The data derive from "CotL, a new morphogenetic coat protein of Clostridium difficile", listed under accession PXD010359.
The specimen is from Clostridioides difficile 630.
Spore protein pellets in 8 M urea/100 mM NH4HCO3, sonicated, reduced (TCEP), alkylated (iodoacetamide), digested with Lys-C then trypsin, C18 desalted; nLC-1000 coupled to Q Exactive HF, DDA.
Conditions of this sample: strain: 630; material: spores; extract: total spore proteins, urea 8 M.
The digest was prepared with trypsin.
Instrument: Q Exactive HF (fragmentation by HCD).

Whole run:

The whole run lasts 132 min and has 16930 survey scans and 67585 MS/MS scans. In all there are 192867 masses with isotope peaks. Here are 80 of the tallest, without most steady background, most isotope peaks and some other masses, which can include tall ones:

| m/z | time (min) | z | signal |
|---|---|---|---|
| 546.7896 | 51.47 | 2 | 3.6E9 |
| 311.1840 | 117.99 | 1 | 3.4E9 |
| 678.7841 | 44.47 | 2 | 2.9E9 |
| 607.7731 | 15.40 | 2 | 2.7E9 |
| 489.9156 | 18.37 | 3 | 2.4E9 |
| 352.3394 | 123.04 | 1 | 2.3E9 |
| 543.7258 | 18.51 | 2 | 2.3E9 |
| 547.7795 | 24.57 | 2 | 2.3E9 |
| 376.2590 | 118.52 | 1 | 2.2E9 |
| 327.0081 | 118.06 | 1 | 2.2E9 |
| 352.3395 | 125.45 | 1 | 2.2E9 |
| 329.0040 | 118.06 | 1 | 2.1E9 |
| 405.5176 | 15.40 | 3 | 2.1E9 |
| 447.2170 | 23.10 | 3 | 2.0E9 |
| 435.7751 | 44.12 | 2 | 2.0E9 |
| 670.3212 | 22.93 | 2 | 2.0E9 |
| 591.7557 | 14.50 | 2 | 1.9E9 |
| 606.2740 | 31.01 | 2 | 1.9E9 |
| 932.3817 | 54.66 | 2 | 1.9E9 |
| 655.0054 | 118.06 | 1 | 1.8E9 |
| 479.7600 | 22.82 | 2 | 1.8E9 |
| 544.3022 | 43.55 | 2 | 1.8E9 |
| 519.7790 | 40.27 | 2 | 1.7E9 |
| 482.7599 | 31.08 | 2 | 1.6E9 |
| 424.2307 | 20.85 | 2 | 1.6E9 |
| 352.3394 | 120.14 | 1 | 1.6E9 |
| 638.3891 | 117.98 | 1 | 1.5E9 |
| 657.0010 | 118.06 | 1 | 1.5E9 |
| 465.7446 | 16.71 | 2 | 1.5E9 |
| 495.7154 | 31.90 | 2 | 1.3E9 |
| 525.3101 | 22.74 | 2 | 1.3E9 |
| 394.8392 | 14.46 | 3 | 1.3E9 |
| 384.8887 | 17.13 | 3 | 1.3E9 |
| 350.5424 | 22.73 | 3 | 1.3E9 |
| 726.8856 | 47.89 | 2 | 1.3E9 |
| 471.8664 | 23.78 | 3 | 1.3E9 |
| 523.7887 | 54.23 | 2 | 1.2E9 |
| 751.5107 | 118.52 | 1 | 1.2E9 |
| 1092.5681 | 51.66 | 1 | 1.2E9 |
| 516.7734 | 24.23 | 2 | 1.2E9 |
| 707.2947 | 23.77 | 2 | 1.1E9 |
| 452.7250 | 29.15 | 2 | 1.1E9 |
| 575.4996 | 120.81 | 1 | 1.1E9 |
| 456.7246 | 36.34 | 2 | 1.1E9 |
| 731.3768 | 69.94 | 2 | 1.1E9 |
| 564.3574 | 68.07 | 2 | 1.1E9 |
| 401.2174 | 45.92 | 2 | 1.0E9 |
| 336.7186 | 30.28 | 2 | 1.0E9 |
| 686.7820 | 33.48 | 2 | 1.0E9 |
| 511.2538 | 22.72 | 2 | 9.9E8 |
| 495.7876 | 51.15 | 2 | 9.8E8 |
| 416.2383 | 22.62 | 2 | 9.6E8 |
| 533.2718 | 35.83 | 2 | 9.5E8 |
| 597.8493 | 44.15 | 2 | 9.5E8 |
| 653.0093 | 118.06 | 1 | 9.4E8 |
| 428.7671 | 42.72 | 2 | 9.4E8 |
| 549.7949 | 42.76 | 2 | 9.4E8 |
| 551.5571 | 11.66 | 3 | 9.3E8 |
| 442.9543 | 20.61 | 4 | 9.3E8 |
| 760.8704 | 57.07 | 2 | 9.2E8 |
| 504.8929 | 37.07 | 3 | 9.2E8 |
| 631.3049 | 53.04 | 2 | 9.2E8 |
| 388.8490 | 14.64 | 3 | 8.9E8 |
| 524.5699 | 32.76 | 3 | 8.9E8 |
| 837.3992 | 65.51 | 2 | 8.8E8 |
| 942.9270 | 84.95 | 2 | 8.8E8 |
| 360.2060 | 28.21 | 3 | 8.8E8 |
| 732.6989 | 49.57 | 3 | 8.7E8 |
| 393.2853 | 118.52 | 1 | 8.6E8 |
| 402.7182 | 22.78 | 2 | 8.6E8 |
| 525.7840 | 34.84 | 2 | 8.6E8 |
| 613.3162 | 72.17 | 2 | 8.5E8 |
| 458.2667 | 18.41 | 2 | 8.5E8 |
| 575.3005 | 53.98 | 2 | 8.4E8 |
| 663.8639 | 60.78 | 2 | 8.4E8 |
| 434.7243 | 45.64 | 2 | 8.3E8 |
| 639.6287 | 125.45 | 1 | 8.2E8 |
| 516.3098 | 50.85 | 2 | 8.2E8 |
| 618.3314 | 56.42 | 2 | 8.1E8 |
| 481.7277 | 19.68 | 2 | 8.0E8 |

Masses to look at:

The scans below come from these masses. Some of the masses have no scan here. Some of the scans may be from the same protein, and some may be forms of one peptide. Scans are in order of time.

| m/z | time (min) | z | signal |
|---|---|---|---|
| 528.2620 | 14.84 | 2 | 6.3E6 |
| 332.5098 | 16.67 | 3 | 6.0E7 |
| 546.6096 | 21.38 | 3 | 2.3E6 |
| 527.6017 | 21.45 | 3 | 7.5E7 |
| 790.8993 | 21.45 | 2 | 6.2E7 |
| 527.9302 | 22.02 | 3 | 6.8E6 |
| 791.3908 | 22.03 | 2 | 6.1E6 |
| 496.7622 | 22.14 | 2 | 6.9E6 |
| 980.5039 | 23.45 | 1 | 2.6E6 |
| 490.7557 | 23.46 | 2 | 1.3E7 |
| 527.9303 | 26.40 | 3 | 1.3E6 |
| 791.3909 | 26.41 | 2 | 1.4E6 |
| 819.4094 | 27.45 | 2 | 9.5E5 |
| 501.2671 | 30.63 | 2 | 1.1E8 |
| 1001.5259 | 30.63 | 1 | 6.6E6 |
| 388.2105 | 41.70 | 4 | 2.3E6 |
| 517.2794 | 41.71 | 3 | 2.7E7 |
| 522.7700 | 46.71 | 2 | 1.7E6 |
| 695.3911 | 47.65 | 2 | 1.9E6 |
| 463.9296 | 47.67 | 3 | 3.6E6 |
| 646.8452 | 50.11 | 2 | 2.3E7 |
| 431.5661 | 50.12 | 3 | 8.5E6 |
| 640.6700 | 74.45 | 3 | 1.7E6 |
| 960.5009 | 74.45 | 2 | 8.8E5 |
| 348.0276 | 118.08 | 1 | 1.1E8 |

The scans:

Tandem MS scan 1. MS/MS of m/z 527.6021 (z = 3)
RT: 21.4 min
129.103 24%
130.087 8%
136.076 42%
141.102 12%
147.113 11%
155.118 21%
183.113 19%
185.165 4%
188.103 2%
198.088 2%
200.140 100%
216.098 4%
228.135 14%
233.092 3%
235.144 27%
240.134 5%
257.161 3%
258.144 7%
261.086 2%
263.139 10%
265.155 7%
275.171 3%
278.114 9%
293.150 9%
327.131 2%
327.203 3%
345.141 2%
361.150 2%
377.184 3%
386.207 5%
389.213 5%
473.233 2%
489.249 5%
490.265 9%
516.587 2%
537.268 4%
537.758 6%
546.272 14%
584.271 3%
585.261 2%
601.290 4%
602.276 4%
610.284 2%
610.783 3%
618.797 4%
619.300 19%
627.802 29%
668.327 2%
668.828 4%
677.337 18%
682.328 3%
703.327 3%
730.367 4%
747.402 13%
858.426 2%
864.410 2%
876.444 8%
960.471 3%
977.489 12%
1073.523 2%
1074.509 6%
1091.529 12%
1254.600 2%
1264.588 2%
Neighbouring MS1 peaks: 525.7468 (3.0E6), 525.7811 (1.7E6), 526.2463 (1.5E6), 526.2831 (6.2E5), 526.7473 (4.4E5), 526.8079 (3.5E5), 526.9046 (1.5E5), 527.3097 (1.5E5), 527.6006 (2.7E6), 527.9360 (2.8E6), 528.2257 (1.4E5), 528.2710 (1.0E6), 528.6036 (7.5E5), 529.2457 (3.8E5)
Top hit: NIVYNTEKETNQK [almost certain, 99%]
Peak annotations:
mz,ion
200.14,a2
136.08,imm Y
627.80,y10++
235.14,internal VY-CO
129.10,y1-H2O
619.30,y5
677.34,y11++
228.14,b2
546.27,b9++
747.40,y6
977.49,y8
1091.53,b9
147.11,y1
263.14,internal VY
490.27,b4
278.11,internal YN
130.09,y1-NH3
876.44,y7
258.14,y2-NH3
537.76,b9-NH3++
1074.51,b9-NH3
489.25,y8++
389.21,y3
216.10,internal NT
601.29,y5-H2O
537.27,b9-H2O++
602.28,y5-NH3
668.83,y11-NH3++
730.37,y6-NH3
618.80,y10-H2O++
257.16,y2-H2O
275.17,y2
377.18,internal VYN
327.20,b3
960.47,y8-NH3
1254.60,y10
198.09,internal NT-H2O
188.10,internal NT-CO
858.43,y7-H2O
1073.52,b9-H2O
668.33,y11-H2O++
473.23,b4-NH3
345.14,internal NTE
327.13,internal NTE-H2O

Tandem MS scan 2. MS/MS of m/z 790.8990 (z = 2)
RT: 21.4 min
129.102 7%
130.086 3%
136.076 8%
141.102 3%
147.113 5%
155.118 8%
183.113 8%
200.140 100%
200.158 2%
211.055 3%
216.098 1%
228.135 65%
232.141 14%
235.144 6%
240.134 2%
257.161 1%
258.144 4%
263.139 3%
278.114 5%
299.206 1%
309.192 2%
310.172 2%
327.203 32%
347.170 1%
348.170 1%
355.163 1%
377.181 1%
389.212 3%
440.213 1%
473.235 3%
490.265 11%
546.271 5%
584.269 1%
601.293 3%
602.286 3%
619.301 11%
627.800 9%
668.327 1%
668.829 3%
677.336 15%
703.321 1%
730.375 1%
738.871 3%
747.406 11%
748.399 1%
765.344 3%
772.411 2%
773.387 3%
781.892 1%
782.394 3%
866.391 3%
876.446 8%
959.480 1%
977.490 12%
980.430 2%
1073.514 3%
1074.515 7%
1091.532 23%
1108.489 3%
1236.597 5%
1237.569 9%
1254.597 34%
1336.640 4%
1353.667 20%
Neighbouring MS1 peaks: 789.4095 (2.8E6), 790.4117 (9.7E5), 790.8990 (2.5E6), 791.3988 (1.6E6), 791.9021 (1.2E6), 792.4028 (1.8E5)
The same neutral mass as scan 1, at another charge and at about the same time. The peaks in common include scan 1's y3, y5, y6, y7, y8, y10, y10++ and y11++.
Top hit: NIVYNTEKETNQK [almost certain, 99%]
Peak annotations:
mz,ion
200.14,a2
228.14,b2
1254.60,y10
327.20,b3
1091.53,b9
1353.67,y11
677.34,y11++
977.49,y8
619.30,y5
747.41,y6
490.27,b4
627.80,y10++
1237.57,y10-NH3
136.08,imm Y
876.45,y7
129.10,y1-H2O
1074.52,b9-NH3
235.14,internal VY-CO
147.11,y1
278.11,internal YN
546.27,b9++
1236.60,y10-H2O
258.14,y2-NH3
1336.64,y11-NH3
130.09,y1-NH3
668.83,y11-NH3++
782.39,precursor-NH3++
602.29,y5-NH3
389.21,y3
601.29,y5-H2O
473.24,b4-NH3
263.14,internal VY
1073.51,b9-H2O
310.17,b3-NH3
309.19,b3-H2O
216.10,internal NT
730.38,y6-NH3
257.16,y2-H2O
377.18,internal VYN
668.33,y11-H2O++
781.89,precursor-H2O++
299.21,a3
959.48,y8-H2O

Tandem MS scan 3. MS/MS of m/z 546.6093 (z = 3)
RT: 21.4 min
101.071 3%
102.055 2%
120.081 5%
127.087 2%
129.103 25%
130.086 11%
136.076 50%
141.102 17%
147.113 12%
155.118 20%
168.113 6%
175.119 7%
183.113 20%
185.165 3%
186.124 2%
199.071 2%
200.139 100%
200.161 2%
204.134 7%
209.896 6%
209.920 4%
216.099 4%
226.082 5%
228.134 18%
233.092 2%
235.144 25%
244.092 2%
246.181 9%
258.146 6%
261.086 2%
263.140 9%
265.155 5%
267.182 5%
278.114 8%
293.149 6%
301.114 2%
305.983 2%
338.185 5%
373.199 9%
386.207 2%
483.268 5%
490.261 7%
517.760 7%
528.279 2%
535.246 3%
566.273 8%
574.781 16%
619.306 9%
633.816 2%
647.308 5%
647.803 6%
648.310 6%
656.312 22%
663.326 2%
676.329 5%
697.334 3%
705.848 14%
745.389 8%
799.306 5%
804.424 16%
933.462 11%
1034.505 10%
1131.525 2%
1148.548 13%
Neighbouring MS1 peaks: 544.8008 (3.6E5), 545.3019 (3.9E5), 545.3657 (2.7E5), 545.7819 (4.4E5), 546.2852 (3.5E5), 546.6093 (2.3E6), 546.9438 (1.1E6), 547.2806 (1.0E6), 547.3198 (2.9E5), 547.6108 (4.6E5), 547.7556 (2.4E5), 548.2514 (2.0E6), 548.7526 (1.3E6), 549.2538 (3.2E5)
Against scan 1, this peptide measures about 57.02 Da heavier. Shared peaks include that scan's b2, b4, y1 and y5. Moved by the same mass, divided by the ion's charge: scan 1's b9 to 1148.55, b9++ to 574.78, y6 to 804.42, y7 to 933.46, y8 to 1034.51.
Top hit: NIVYNTEK(cam)ETNQK [about even, 60%]; alternatively NIVYNTEKE(cam)TNQK [less likely, 10%]
Localization is not certain.
Peak annotations (top candidate):
mz,ion
200.14,a2
136.08,imm Y
129.10,y1-H2O
235.14,internal VY-CO
656.31,y10++
228.13,b2
804.42,y6
574.78,b9++
705.85,y11++
1148.55,b9
147.11,y1
130.09,y1-NH3
933.46,y7
1034.51,y8
263.14,internal VY
619.31,y5
278.11,internal YN
566.27,b9-NH3++
517.76,y8++
490.26,b4
648.31,y10-NH3++ isotope
647.80,y10-NH3++
258.15,y2-NH3
647.31,y10-H2O++
216.10,internal NT
697.33,y11-NH3++
101.07,imm Q
1131.53,b9-NH3
102.06,imm E

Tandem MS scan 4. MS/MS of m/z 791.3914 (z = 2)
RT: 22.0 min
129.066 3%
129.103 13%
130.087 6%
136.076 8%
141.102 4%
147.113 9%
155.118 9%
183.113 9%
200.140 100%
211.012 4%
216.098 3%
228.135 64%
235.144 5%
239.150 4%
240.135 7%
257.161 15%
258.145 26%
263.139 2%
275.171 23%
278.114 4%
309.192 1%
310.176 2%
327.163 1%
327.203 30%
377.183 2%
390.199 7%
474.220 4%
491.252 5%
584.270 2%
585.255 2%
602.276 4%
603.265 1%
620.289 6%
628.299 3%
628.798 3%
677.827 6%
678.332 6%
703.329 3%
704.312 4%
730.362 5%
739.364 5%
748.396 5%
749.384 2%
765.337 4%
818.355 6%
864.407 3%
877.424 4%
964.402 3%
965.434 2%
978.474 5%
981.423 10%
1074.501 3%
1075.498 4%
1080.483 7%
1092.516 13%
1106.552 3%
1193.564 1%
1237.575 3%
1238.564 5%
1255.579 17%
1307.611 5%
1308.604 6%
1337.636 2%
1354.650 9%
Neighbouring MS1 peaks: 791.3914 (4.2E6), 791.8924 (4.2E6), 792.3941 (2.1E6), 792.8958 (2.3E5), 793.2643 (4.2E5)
Relative to scan 1, the neutral mass is about 0.98 Da heavier. Recurring here: scan 1's b2, b3, y1 and y2. Moved by the same mass: that scan's y3 to 390.20, y5 to 620.29, y7 to 877.42, y8 to 978.47, y10 to 1255.58.
Top hit: NIVYNTEKETN(deam)QK [almost certain, 99%]
Peak annotations:
mz,ion
200.14,a2
228.14,b2
327.20,b3
258.15,y2-NH3
275.17,y2
1255.58,y10
257.16,y2-H2O
129.10,y1-H2O
1092.52,y9
1354.65,y11
147.11,y1
136.08,imm Y
390.20,y3
130.09,y1-NH3
678.33,y11++ isotope
620.29,y5
1308.60,b11 isotope
677.83,y11++
1238.56,y10-NH3
491.25,y4
978.47,y8
235.14,internal VY-CO
1307.61,b11
278.11,internal YN
1075.50,y9-NH3
474.22,y4-NH3
877.42,y7
602.28,y5-H2O
216.10,internal NT
628.80,y10++ isotope
1237.58,y10-H2O
628.30,y10++
310.18,b3-NH3
377.18,internal VYN
263.14,internal VY
309.19,b3-H2O
603.27,y5-NH3

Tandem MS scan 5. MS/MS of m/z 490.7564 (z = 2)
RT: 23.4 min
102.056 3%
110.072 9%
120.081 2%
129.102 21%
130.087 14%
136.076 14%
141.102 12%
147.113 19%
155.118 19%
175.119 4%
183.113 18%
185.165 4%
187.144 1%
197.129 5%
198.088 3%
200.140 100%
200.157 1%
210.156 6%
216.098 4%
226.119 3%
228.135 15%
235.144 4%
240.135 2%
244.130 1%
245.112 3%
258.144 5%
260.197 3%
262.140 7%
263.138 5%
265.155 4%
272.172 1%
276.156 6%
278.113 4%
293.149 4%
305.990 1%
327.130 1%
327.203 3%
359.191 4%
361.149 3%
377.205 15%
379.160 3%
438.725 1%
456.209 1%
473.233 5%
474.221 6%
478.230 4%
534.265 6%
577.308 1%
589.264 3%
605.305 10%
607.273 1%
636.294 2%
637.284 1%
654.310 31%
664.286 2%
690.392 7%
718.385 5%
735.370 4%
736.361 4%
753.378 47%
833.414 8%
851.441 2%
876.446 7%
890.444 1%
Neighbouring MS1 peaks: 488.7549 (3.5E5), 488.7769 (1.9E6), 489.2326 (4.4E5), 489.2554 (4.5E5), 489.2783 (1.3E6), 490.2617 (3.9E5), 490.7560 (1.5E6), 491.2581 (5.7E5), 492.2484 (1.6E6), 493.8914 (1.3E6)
Against scan 2, the neutral mass is about 600.29 Da lighter. The peaks in common include scan 2's b2, b3 and y1. Moved by the same mass: scan 2's y7 to 276.16 (y2 here), y8 to 377.21 (y3 here), y10 to 654.31 (y5 here), y11 to 753.38 (y6 here).
Top hit: NIVYNTEK [highly likely, 85%]
Peak annotations:
mz,ion
200.14,a2
753.38,y6
654.31,y5
129.10,y1-H2O
147.11,y1
377.21,y3
228.14,b2
130.09,y1-NH3
136.08,imm Y
474.22,y4-NH3
276.16,y2
473.23,y4-H2O
258.14,y2-H2O
263.14,internal VY
235.14,internal VY-CO
216.10,internal NT
278.11,internal YN
478.23,internal VYNT
359.19,y3-H2O
735.37,y6-H2O
361.15,internal YNT-H2O
102.06,imm E
327.20,b3
379.16,internal YNT
198.09,internal NT-H2O
636.29,y5-H2O
637.28,y5-NH3

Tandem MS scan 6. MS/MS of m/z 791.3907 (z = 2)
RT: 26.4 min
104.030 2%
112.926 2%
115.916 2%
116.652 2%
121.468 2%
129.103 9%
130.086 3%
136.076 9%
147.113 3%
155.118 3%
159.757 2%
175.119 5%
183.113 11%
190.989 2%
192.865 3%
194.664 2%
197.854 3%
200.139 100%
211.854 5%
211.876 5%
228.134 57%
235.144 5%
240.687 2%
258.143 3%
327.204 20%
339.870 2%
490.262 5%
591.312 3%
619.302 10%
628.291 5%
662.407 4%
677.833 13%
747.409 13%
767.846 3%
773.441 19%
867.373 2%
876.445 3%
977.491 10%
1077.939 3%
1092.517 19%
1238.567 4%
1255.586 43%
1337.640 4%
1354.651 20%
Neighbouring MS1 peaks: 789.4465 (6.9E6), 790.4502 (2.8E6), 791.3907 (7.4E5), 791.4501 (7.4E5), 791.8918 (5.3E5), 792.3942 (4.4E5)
Same precursor as scan 4, but 4 min later. A modification may sit on another residue here, which would move the fragments between the two sites. The peaks in common include scan 4's b2, b3, y1, y10, y10++, y11 and y11++.
Top hit: NIVYN(deam)TEKETNQK [almost certain, 99%]
Peak annotations:
mz,ion
200.14,a2
228.13,b2
1255.59,y10
327.20,b3
1354.65,y11
1092.52,b9
747.41,y6
677.83,y11++
977.49,y8
619.30,y5
129.10,y1-H2O
136.08,imm Y
490.26,b4
628.29,y10++
1337.64,y11-NH3
1238.57,y10-NH3
876.45,y7
258.14,y2-NH3
147.11,y1
130.09,y1-NH3

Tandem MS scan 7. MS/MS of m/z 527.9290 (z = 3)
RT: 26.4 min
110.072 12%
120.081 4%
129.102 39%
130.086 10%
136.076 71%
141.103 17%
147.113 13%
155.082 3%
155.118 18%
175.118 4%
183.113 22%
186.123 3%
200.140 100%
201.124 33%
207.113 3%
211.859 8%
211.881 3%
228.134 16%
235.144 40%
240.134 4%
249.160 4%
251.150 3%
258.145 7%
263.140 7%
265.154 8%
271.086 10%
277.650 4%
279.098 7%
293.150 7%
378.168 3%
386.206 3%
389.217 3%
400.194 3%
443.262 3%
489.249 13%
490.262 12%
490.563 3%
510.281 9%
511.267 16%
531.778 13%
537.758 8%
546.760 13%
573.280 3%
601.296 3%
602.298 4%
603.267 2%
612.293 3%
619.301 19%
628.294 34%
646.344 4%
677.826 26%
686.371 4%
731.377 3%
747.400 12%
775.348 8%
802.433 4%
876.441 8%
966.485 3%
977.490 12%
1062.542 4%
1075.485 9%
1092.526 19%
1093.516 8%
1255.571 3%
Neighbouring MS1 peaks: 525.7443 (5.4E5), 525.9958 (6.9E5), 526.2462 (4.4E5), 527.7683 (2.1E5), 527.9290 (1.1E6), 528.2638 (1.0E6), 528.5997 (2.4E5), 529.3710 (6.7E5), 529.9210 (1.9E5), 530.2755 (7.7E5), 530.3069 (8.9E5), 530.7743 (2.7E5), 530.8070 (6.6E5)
Same neutral mass as scan 6, in a different charge state and at about the same time. The peaks in common include that scan's y1, y5, y6, y7, y8, y10, y10++ and y11++.
Top hit: NIVYN(deam)TEKETNQK [almost certain, 99%]
Peak annotations:
mz,ion
200.14,a2
136.08,imm Y
235.14,internal VY-CO
129.10,y1-H2O
628.29,y10++
677.83,y11++
1092.53,b9
619.30,y5
228.13,b2
147.11,y1
546.76,b9++
489.25,y8++
977.49,y8
490.26,b4
747.40,y6
130.09,y1-NH3
1075.49,b9-NH3
876.44,y7
537.76,b9-H2O++
263.14,internal VY
279.10,internal YN(deam)
258.15,y2-NH3
378.17,internal VYN(deam)
601.30,y5-H2O
389.22,y3
1255.57,y10

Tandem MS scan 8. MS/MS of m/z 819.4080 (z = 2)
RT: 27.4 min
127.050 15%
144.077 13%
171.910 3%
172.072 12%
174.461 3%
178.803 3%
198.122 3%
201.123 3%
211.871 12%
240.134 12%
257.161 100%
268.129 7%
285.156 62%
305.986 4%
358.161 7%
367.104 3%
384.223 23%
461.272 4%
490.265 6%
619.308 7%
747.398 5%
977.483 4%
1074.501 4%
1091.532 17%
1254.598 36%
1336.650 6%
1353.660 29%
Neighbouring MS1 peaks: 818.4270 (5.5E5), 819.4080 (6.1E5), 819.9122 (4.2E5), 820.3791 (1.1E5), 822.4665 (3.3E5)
Compared with scan 1, this peptide measures about 57.02 Da heavier. The peaks in common include that scan's y5, y6, y8 and y10. Shifted by that mass: scan 1's b2 to 285.16, b3 to 384.22.
Top hit: (cam)-NIVYNTEKETNQK [highly likely, 85%]
Peak annotations:
mz,ion
257.16,a2
285.16,b2
1254.60,y10
1353.66,y11
384.22,b3
1091.53,y9
144.08,a1
172.07,b1
268.13,b2-NH3
619.31,y5
1336.65,y11-NH3
490.27,y4
747.40,y6
977.48,y8
1074.50,y9-NH3

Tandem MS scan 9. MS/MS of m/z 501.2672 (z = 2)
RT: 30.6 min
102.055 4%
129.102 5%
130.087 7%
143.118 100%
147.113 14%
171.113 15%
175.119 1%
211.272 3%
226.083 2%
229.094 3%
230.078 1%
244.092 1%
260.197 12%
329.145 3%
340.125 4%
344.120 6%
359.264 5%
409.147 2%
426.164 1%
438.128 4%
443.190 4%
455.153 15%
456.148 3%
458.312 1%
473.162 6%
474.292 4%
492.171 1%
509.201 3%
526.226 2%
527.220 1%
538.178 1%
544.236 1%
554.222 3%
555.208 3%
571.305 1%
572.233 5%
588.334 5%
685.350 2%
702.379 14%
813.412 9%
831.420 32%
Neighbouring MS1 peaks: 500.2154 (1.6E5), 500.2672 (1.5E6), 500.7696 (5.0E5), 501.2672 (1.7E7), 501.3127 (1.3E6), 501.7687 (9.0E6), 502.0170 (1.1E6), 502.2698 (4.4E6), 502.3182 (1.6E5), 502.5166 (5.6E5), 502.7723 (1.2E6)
Top hit: GIENNDVIK [almost certain, 99%]
Peak annotations:
mz,ion
143.12,a2
831.42,y7
171.11,b2
147.11,y1
702.38,y6
260.20,y2
813.41,y7-H2O
130.09,y1-NH3
344.12,internal NND
473.16,internal ENND
129.10,y1-H2O
359.26,y3
588.33,y5
443.19,internal NNDV
102.06,imm E
474.29,y4
229.09,internal NN
329.15,internal NDV
685.35,y6-NH3
226.08,internal EN-H2O
230.08,internal ND
571.31,y5-NH3
244.09,internal EN

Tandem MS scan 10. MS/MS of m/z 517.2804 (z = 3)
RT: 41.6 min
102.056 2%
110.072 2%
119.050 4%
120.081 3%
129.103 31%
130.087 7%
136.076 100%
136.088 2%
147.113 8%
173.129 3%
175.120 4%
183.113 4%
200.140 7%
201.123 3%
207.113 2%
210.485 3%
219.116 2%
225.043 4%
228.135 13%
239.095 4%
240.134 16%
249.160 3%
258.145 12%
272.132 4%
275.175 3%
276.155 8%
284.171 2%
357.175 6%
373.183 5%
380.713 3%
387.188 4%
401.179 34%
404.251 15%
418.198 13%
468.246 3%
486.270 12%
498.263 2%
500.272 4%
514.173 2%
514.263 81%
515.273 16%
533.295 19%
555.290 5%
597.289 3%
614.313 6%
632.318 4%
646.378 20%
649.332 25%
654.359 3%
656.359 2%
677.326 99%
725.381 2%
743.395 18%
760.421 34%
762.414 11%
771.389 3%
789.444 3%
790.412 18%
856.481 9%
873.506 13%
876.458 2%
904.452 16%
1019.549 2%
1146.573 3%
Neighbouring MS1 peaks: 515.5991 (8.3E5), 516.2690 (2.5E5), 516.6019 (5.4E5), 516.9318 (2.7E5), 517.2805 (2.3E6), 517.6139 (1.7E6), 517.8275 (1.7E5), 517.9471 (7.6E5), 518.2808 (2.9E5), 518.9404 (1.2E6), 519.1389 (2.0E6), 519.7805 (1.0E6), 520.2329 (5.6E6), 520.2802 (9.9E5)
Top hit: RDELYLNLEKEK [almost certain, 99%]
Peak annotations:
mz,ion
136.08,imm Y
677.33,b5
514.26,b4
760.42,y6
401.18,b3
129.10,y1-H2O
649.33,a5
646.38,y5
533.30,y4
790.41,b6
743.40,y6-NH3
904.45,b7
404.25,y3
228.14,internal LN
873.51,y7
258.15,y2-H2O
486.27,a4
762.41,a6
856.48,y7-NH3
147.11,y1
276.16,y2
130.09,y1-NH3
200.14,internal LN-CO
357.18,internal NLE
373.18,a3
272.13,b2
387.19,internal EKE
500.27,b8-H2O++
1146.57,b9
380.71,y6++
102.06,imm E
876.46,a7
1019.55,y8-NH3

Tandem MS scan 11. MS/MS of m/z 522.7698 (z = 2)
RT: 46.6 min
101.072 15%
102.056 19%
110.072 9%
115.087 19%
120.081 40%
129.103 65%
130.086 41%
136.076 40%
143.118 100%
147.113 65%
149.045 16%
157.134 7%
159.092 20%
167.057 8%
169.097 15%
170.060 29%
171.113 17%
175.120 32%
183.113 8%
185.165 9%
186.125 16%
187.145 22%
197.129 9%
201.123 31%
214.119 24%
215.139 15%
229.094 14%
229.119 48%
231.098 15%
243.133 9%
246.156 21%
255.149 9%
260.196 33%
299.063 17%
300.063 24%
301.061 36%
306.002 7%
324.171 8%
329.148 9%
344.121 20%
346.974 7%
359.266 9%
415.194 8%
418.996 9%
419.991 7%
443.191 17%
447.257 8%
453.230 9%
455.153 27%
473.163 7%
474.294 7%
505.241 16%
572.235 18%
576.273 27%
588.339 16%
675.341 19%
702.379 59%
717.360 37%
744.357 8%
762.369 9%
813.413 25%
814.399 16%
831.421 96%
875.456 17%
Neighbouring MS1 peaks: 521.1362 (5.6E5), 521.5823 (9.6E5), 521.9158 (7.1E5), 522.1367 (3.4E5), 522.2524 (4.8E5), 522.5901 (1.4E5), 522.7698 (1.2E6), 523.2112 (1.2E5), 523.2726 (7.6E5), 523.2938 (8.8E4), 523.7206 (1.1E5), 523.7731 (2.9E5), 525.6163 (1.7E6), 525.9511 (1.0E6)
Compared with scan 9, this peptide measures about 43.01 Da heavier. The peaks in common include that scan's y1, y2, y3, y4, y5, y6 and y7. Shifted by that mass: that scan's b2 to 214.12.
Top hit: (carb)-GIENNDVIK [more likely than not, 80%]
Peak annotations:
mz,ion
831.42,y7
147.11,y1
129.10,y1-H2O
702.38,y6
130.09,y1-NH3
260.20,y2
813.41,y7-H2O
214.12,b2
344.12,internal NND
102.06,imm E
443.19,internal NNDV
814.40,y7-NH3
588.34,y5
186.13,a2
359.27,y3
329.15,internal NDV
473.16,internal ENND
474.29,y4

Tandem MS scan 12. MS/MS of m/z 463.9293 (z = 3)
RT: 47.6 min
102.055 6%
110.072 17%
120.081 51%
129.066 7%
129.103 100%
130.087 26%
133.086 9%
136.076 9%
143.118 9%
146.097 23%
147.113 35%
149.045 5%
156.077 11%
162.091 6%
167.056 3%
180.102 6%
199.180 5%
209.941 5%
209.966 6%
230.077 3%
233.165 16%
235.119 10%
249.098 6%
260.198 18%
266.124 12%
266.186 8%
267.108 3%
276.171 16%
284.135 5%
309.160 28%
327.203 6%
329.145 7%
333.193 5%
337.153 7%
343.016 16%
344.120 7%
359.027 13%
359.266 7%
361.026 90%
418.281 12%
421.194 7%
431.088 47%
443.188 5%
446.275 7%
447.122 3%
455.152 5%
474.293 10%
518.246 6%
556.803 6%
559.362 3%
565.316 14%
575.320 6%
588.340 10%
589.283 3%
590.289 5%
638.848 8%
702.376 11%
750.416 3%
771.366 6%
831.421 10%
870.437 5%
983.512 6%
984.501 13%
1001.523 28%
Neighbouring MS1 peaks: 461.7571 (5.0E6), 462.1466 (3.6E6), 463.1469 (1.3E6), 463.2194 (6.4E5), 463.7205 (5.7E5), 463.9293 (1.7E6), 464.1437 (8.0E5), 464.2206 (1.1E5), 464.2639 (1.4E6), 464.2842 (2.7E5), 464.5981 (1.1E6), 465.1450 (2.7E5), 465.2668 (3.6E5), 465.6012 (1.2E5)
Relative to scan 9, this peptide measures about 388.25 Da heavier. The peaks in common include that scan's y1, y2, y3, y4, y5, y6 and y7. Shifted by that mass: scan 9's b2 to 559.36 (b5 here).
Top hit: LFKGIENNDVIK [almost certain, 99%]
Peak annotations:
mz,ion
129.10,y1-H2O
120.08,imm F
147.11,y1
1001.52,y9
130.09,y1-NH3
260.20,y2
233.17,a2
565.32,y10++
984.50,y9-NH3
418.28,a4
702.38,y6
588.34,y5
831.42,y7
474.29,y4
638.85,y11++
446.28,b4
359.27,y3
329.15,internal NDV
344.12,internal NND
983.51,y9-H2O
556.80,y10-NH3++
102.06,imm E
443.19,internal NNDV
333.19,internal FKG
559.36,b5

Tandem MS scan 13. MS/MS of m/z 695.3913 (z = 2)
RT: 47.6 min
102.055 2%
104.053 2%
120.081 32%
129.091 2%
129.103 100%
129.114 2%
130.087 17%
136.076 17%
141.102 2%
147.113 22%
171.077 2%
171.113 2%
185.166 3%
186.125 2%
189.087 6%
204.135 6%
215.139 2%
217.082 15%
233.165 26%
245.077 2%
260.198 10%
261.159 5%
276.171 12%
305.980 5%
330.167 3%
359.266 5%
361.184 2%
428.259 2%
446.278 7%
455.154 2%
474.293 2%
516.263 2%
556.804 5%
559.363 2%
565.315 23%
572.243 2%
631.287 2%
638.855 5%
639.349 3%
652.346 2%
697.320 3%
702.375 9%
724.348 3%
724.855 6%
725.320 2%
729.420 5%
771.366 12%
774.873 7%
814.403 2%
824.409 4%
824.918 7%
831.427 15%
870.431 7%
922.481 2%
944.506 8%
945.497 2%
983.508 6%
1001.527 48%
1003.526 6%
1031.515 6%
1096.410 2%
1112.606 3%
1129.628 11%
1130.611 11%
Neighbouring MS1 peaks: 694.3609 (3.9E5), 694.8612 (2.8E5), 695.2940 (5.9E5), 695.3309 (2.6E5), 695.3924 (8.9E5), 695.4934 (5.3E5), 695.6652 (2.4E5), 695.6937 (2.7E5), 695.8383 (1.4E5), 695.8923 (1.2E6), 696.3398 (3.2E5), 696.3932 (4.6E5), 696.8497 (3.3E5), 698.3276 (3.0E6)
The same neutral mass as scan 12, in a different charge state and at about the same time. The peaks in common include that scan's y2, y3, y4, y6, y7, y9, y10++ and y11++.
Top hit: LFKGIENNDVIK [almost certain, 99%]
Peak annotations:
mz,ion
129.10,y1-H2O
1001.53,y9
120.08,imm F
233.17,a2
565.32,y10++
147.11,y1
130.09,y1-NH3
831.43,y7
276.17,internal FK
1129.63,y10
260.20,y2
702.38,y6
944.51,y8
446.28,b4
983.51,y9-H2O
1031.52,b9
1003.53,a9
359.27,y3
556.80,y10-NH3++
261.16,b2
638.86,y11++
1112.61,y10-NH3
474.29,y4
559.36,b5
171.11,internal GI
102.06,imm E
186.13,internal KG
516.26,b9++
814.40,y7-NH3

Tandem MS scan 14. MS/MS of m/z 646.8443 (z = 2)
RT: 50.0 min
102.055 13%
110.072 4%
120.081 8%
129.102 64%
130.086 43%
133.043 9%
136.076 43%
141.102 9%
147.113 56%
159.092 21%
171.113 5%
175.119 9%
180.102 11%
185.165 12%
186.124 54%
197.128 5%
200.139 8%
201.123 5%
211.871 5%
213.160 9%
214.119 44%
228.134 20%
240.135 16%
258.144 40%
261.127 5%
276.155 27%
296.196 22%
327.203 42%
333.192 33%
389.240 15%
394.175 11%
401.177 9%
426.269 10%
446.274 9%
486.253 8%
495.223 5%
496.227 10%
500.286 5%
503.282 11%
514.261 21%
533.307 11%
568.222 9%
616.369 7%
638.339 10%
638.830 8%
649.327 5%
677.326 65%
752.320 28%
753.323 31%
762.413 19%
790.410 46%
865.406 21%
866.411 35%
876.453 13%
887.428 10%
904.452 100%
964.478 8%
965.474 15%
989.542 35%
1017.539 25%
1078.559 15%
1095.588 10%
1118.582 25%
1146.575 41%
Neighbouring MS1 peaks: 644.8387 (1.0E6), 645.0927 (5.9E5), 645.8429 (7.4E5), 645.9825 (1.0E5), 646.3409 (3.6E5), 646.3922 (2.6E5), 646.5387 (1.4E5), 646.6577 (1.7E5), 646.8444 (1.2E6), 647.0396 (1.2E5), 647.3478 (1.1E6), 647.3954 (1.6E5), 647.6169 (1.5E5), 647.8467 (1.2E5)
Against scan 10, this peptide measures about 257.15 Da lighter. The peaks in common include scan 10's b3, b4, b5, b6, b7, b9, y1 and y2. Shifted by that mass: that scan's y5 to 389.24 (y3 here), y6 to 503.28 (y4 here), y7 to 616.37 (y5 here).
Top hit: RDELYLNLEK [almost certain, 99%]
Peak annotations:
mz,ion
904.45,b7
677.33,b5
129.10,y1-H2O
147.11,y1
790.41,b6
130.09,y1-NH3
136.08,imm Y
1146.58,b9
258.14,y2-H2O
989.54,a8
276.16,y2
1118.58,y9-H2O
1017.54,b8
514.26,b4
228.13,internal LN
762.41,a6
389.24,y3
102.06,imm E
876.45,a7
503.28,y4
887.43,b7-NH3
638.34,precursor-NH3++
401.18,b3
486.25,y4-NH3
200.14,internal LN-CO
616.37,y5
649.33,a5

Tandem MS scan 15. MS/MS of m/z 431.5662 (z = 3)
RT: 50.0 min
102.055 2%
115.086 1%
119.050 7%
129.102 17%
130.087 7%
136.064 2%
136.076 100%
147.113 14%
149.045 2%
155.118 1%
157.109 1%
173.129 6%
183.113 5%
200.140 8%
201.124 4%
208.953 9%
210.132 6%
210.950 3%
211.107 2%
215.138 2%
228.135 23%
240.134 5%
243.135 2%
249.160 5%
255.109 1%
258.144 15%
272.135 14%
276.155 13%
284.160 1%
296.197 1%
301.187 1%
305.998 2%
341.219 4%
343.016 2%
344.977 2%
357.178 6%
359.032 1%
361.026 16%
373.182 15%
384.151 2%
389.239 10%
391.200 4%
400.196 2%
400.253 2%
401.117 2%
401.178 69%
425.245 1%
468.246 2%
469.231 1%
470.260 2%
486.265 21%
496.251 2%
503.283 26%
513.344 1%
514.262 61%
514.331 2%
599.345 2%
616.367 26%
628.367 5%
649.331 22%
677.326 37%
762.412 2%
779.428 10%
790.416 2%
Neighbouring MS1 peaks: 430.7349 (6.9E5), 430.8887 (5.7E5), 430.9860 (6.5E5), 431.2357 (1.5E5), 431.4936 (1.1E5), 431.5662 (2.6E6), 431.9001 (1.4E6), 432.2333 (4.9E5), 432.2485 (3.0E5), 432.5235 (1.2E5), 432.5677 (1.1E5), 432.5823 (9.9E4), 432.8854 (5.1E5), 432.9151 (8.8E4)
Same neutral mass as scan 14, at another charge and at about the same time. Recurring here: scan 14's b4, b5, b6, y1, y2, y3, y4 and y5.
Top hit: RDELYLNLEK [almost certain, 99%]
Peak annotations:
mz,ion
136.08,imm Y
401.18,b3
514.26,b4
677.33,b5
616.37,y5
503.28,y4
228.14,internal LN
649.33,a5
486.27,a4
129.10,y1-H2O
258.14,y2-H2O
373.18,a3
272.14,b2
147.11,y1
276.16,y2
389.24,y3
779.43,y6
200.14,internal LN-CO
130.09,y1-NH3
357.18,internal NLE
391.20,internal YLN
341.22,internal LNL
762.41,a6
599.35,y5-NH3
384.15,b3-NH3
215.14,internal EL-CO
470.26,internal LNLE
790.42,b6
243.14,internal EL
102.06,imm E
496.25,b4-H2O
255.11,b2-NH3

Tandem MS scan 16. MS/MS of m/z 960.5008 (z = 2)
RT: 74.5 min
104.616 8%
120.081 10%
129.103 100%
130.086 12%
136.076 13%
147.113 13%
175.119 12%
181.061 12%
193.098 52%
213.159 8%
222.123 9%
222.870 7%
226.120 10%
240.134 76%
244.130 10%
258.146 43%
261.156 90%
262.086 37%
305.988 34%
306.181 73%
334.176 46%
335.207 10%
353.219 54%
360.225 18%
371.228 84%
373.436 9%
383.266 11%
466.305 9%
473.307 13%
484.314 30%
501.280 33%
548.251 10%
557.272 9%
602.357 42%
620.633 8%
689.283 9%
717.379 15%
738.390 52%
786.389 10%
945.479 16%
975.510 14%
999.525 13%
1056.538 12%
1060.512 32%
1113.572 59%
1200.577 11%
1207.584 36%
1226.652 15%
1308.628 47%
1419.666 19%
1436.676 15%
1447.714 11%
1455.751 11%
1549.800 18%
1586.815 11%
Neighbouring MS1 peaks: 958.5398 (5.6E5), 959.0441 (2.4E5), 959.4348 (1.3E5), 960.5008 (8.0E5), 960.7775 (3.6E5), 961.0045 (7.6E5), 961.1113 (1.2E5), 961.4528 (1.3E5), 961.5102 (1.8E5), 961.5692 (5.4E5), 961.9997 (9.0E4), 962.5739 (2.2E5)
Top hit: EKLIQTFDIDDELVNK [almost certain, 99%]
Peak annotations:
mz,ion
129.10,y1-H2O
261.16,y2
371.23,b3
240.13,b2-H2O
353.22,b3-H2O
1308.63,y11
258.15,b2
602.36,y5
1207.58,y10
1060.51,y9
484.31,b4
1419.67,y12-NH3
1549.80,y13
360.23,y3
945.48,y8
717.38,y6
1436.68,y12
975.51,b8
473.31,y4
147.11,y1
130.09,y1-NH3
1447.71,b12
120.08,imm F
244.13,y2-NH3
466.31,b4-H2O
213.16,internal LV

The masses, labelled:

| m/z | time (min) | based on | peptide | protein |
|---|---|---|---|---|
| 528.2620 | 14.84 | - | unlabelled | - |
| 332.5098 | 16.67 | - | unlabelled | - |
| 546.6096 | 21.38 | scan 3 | NIVYNTEK(cam)ETNQK (uncertain) | nrdD, if the peptide is right |
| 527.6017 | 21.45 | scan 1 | NIVYNTEKETNQK | nrdD |
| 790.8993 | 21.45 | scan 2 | NIVYNTEKETNQK | nrdD |
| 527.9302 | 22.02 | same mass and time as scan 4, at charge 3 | NIVYNTEKETN(deam)QK | nrdD |
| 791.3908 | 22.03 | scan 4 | NIVYNTEKETN(deam)QK | nrdD |
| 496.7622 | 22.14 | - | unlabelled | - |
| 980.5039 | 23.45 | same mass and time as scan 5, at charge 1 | NIVYNTEK | nrdD |
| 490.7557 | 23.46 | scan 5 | NIVYNTEK | nrdD |
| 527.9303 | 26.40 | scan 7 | NIVYN(deam)TEKETNQK | nrdD |
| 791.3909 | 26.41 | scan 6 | NIVYN(deam)TEKETNQK | nrdD |
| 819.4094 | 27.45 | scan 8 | (cam)-NIVYNTEKETNQK | nrdD |
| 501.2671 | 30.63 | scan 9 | GIENNDVIK | nrdD |
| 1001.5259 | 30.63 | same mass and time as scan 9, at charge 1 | GIENNDVIK | nrdD |
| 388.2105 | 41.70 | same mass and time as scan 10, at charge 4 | RDELYLNLEKEK | nrdD |
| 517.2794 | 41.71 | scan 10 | RDELYLNLEKEK | nrdD |
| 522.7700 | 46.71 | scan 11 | (carb)-GIENNDVIK (uncertain) | nrdD, if the peptide is right |
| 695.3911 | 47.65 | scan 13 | LFKGIENNDVIK | nrdD |
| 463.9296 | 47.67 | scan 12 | LFKGIENNDVIK | nrdD |
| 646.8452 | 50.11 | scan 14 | RDELYLNLEK | nrdD |
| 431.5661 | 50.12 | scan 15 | RDELYLNLEK | nrdD |
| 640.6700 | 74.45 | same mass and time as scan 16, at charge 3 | EKLIQTFDIDDELVNK | nrdD |
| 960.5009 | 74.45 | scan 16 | EKLIQTFDIDDELVNK | nrdD |
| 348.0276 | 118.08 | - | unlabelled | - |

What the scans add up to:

- Scans 1, 2, 4, 5, 6, 7, 8, 9, 10, 12, 13, 14, 15 and 16: 7 peptides of Anaerobic ribonucleoside triphosphate reductase (nrdD, Q18CJ6). These scans cover residues 263-287 and 292-317 of its 783 residues. Scans 3 and 11 may belong here too.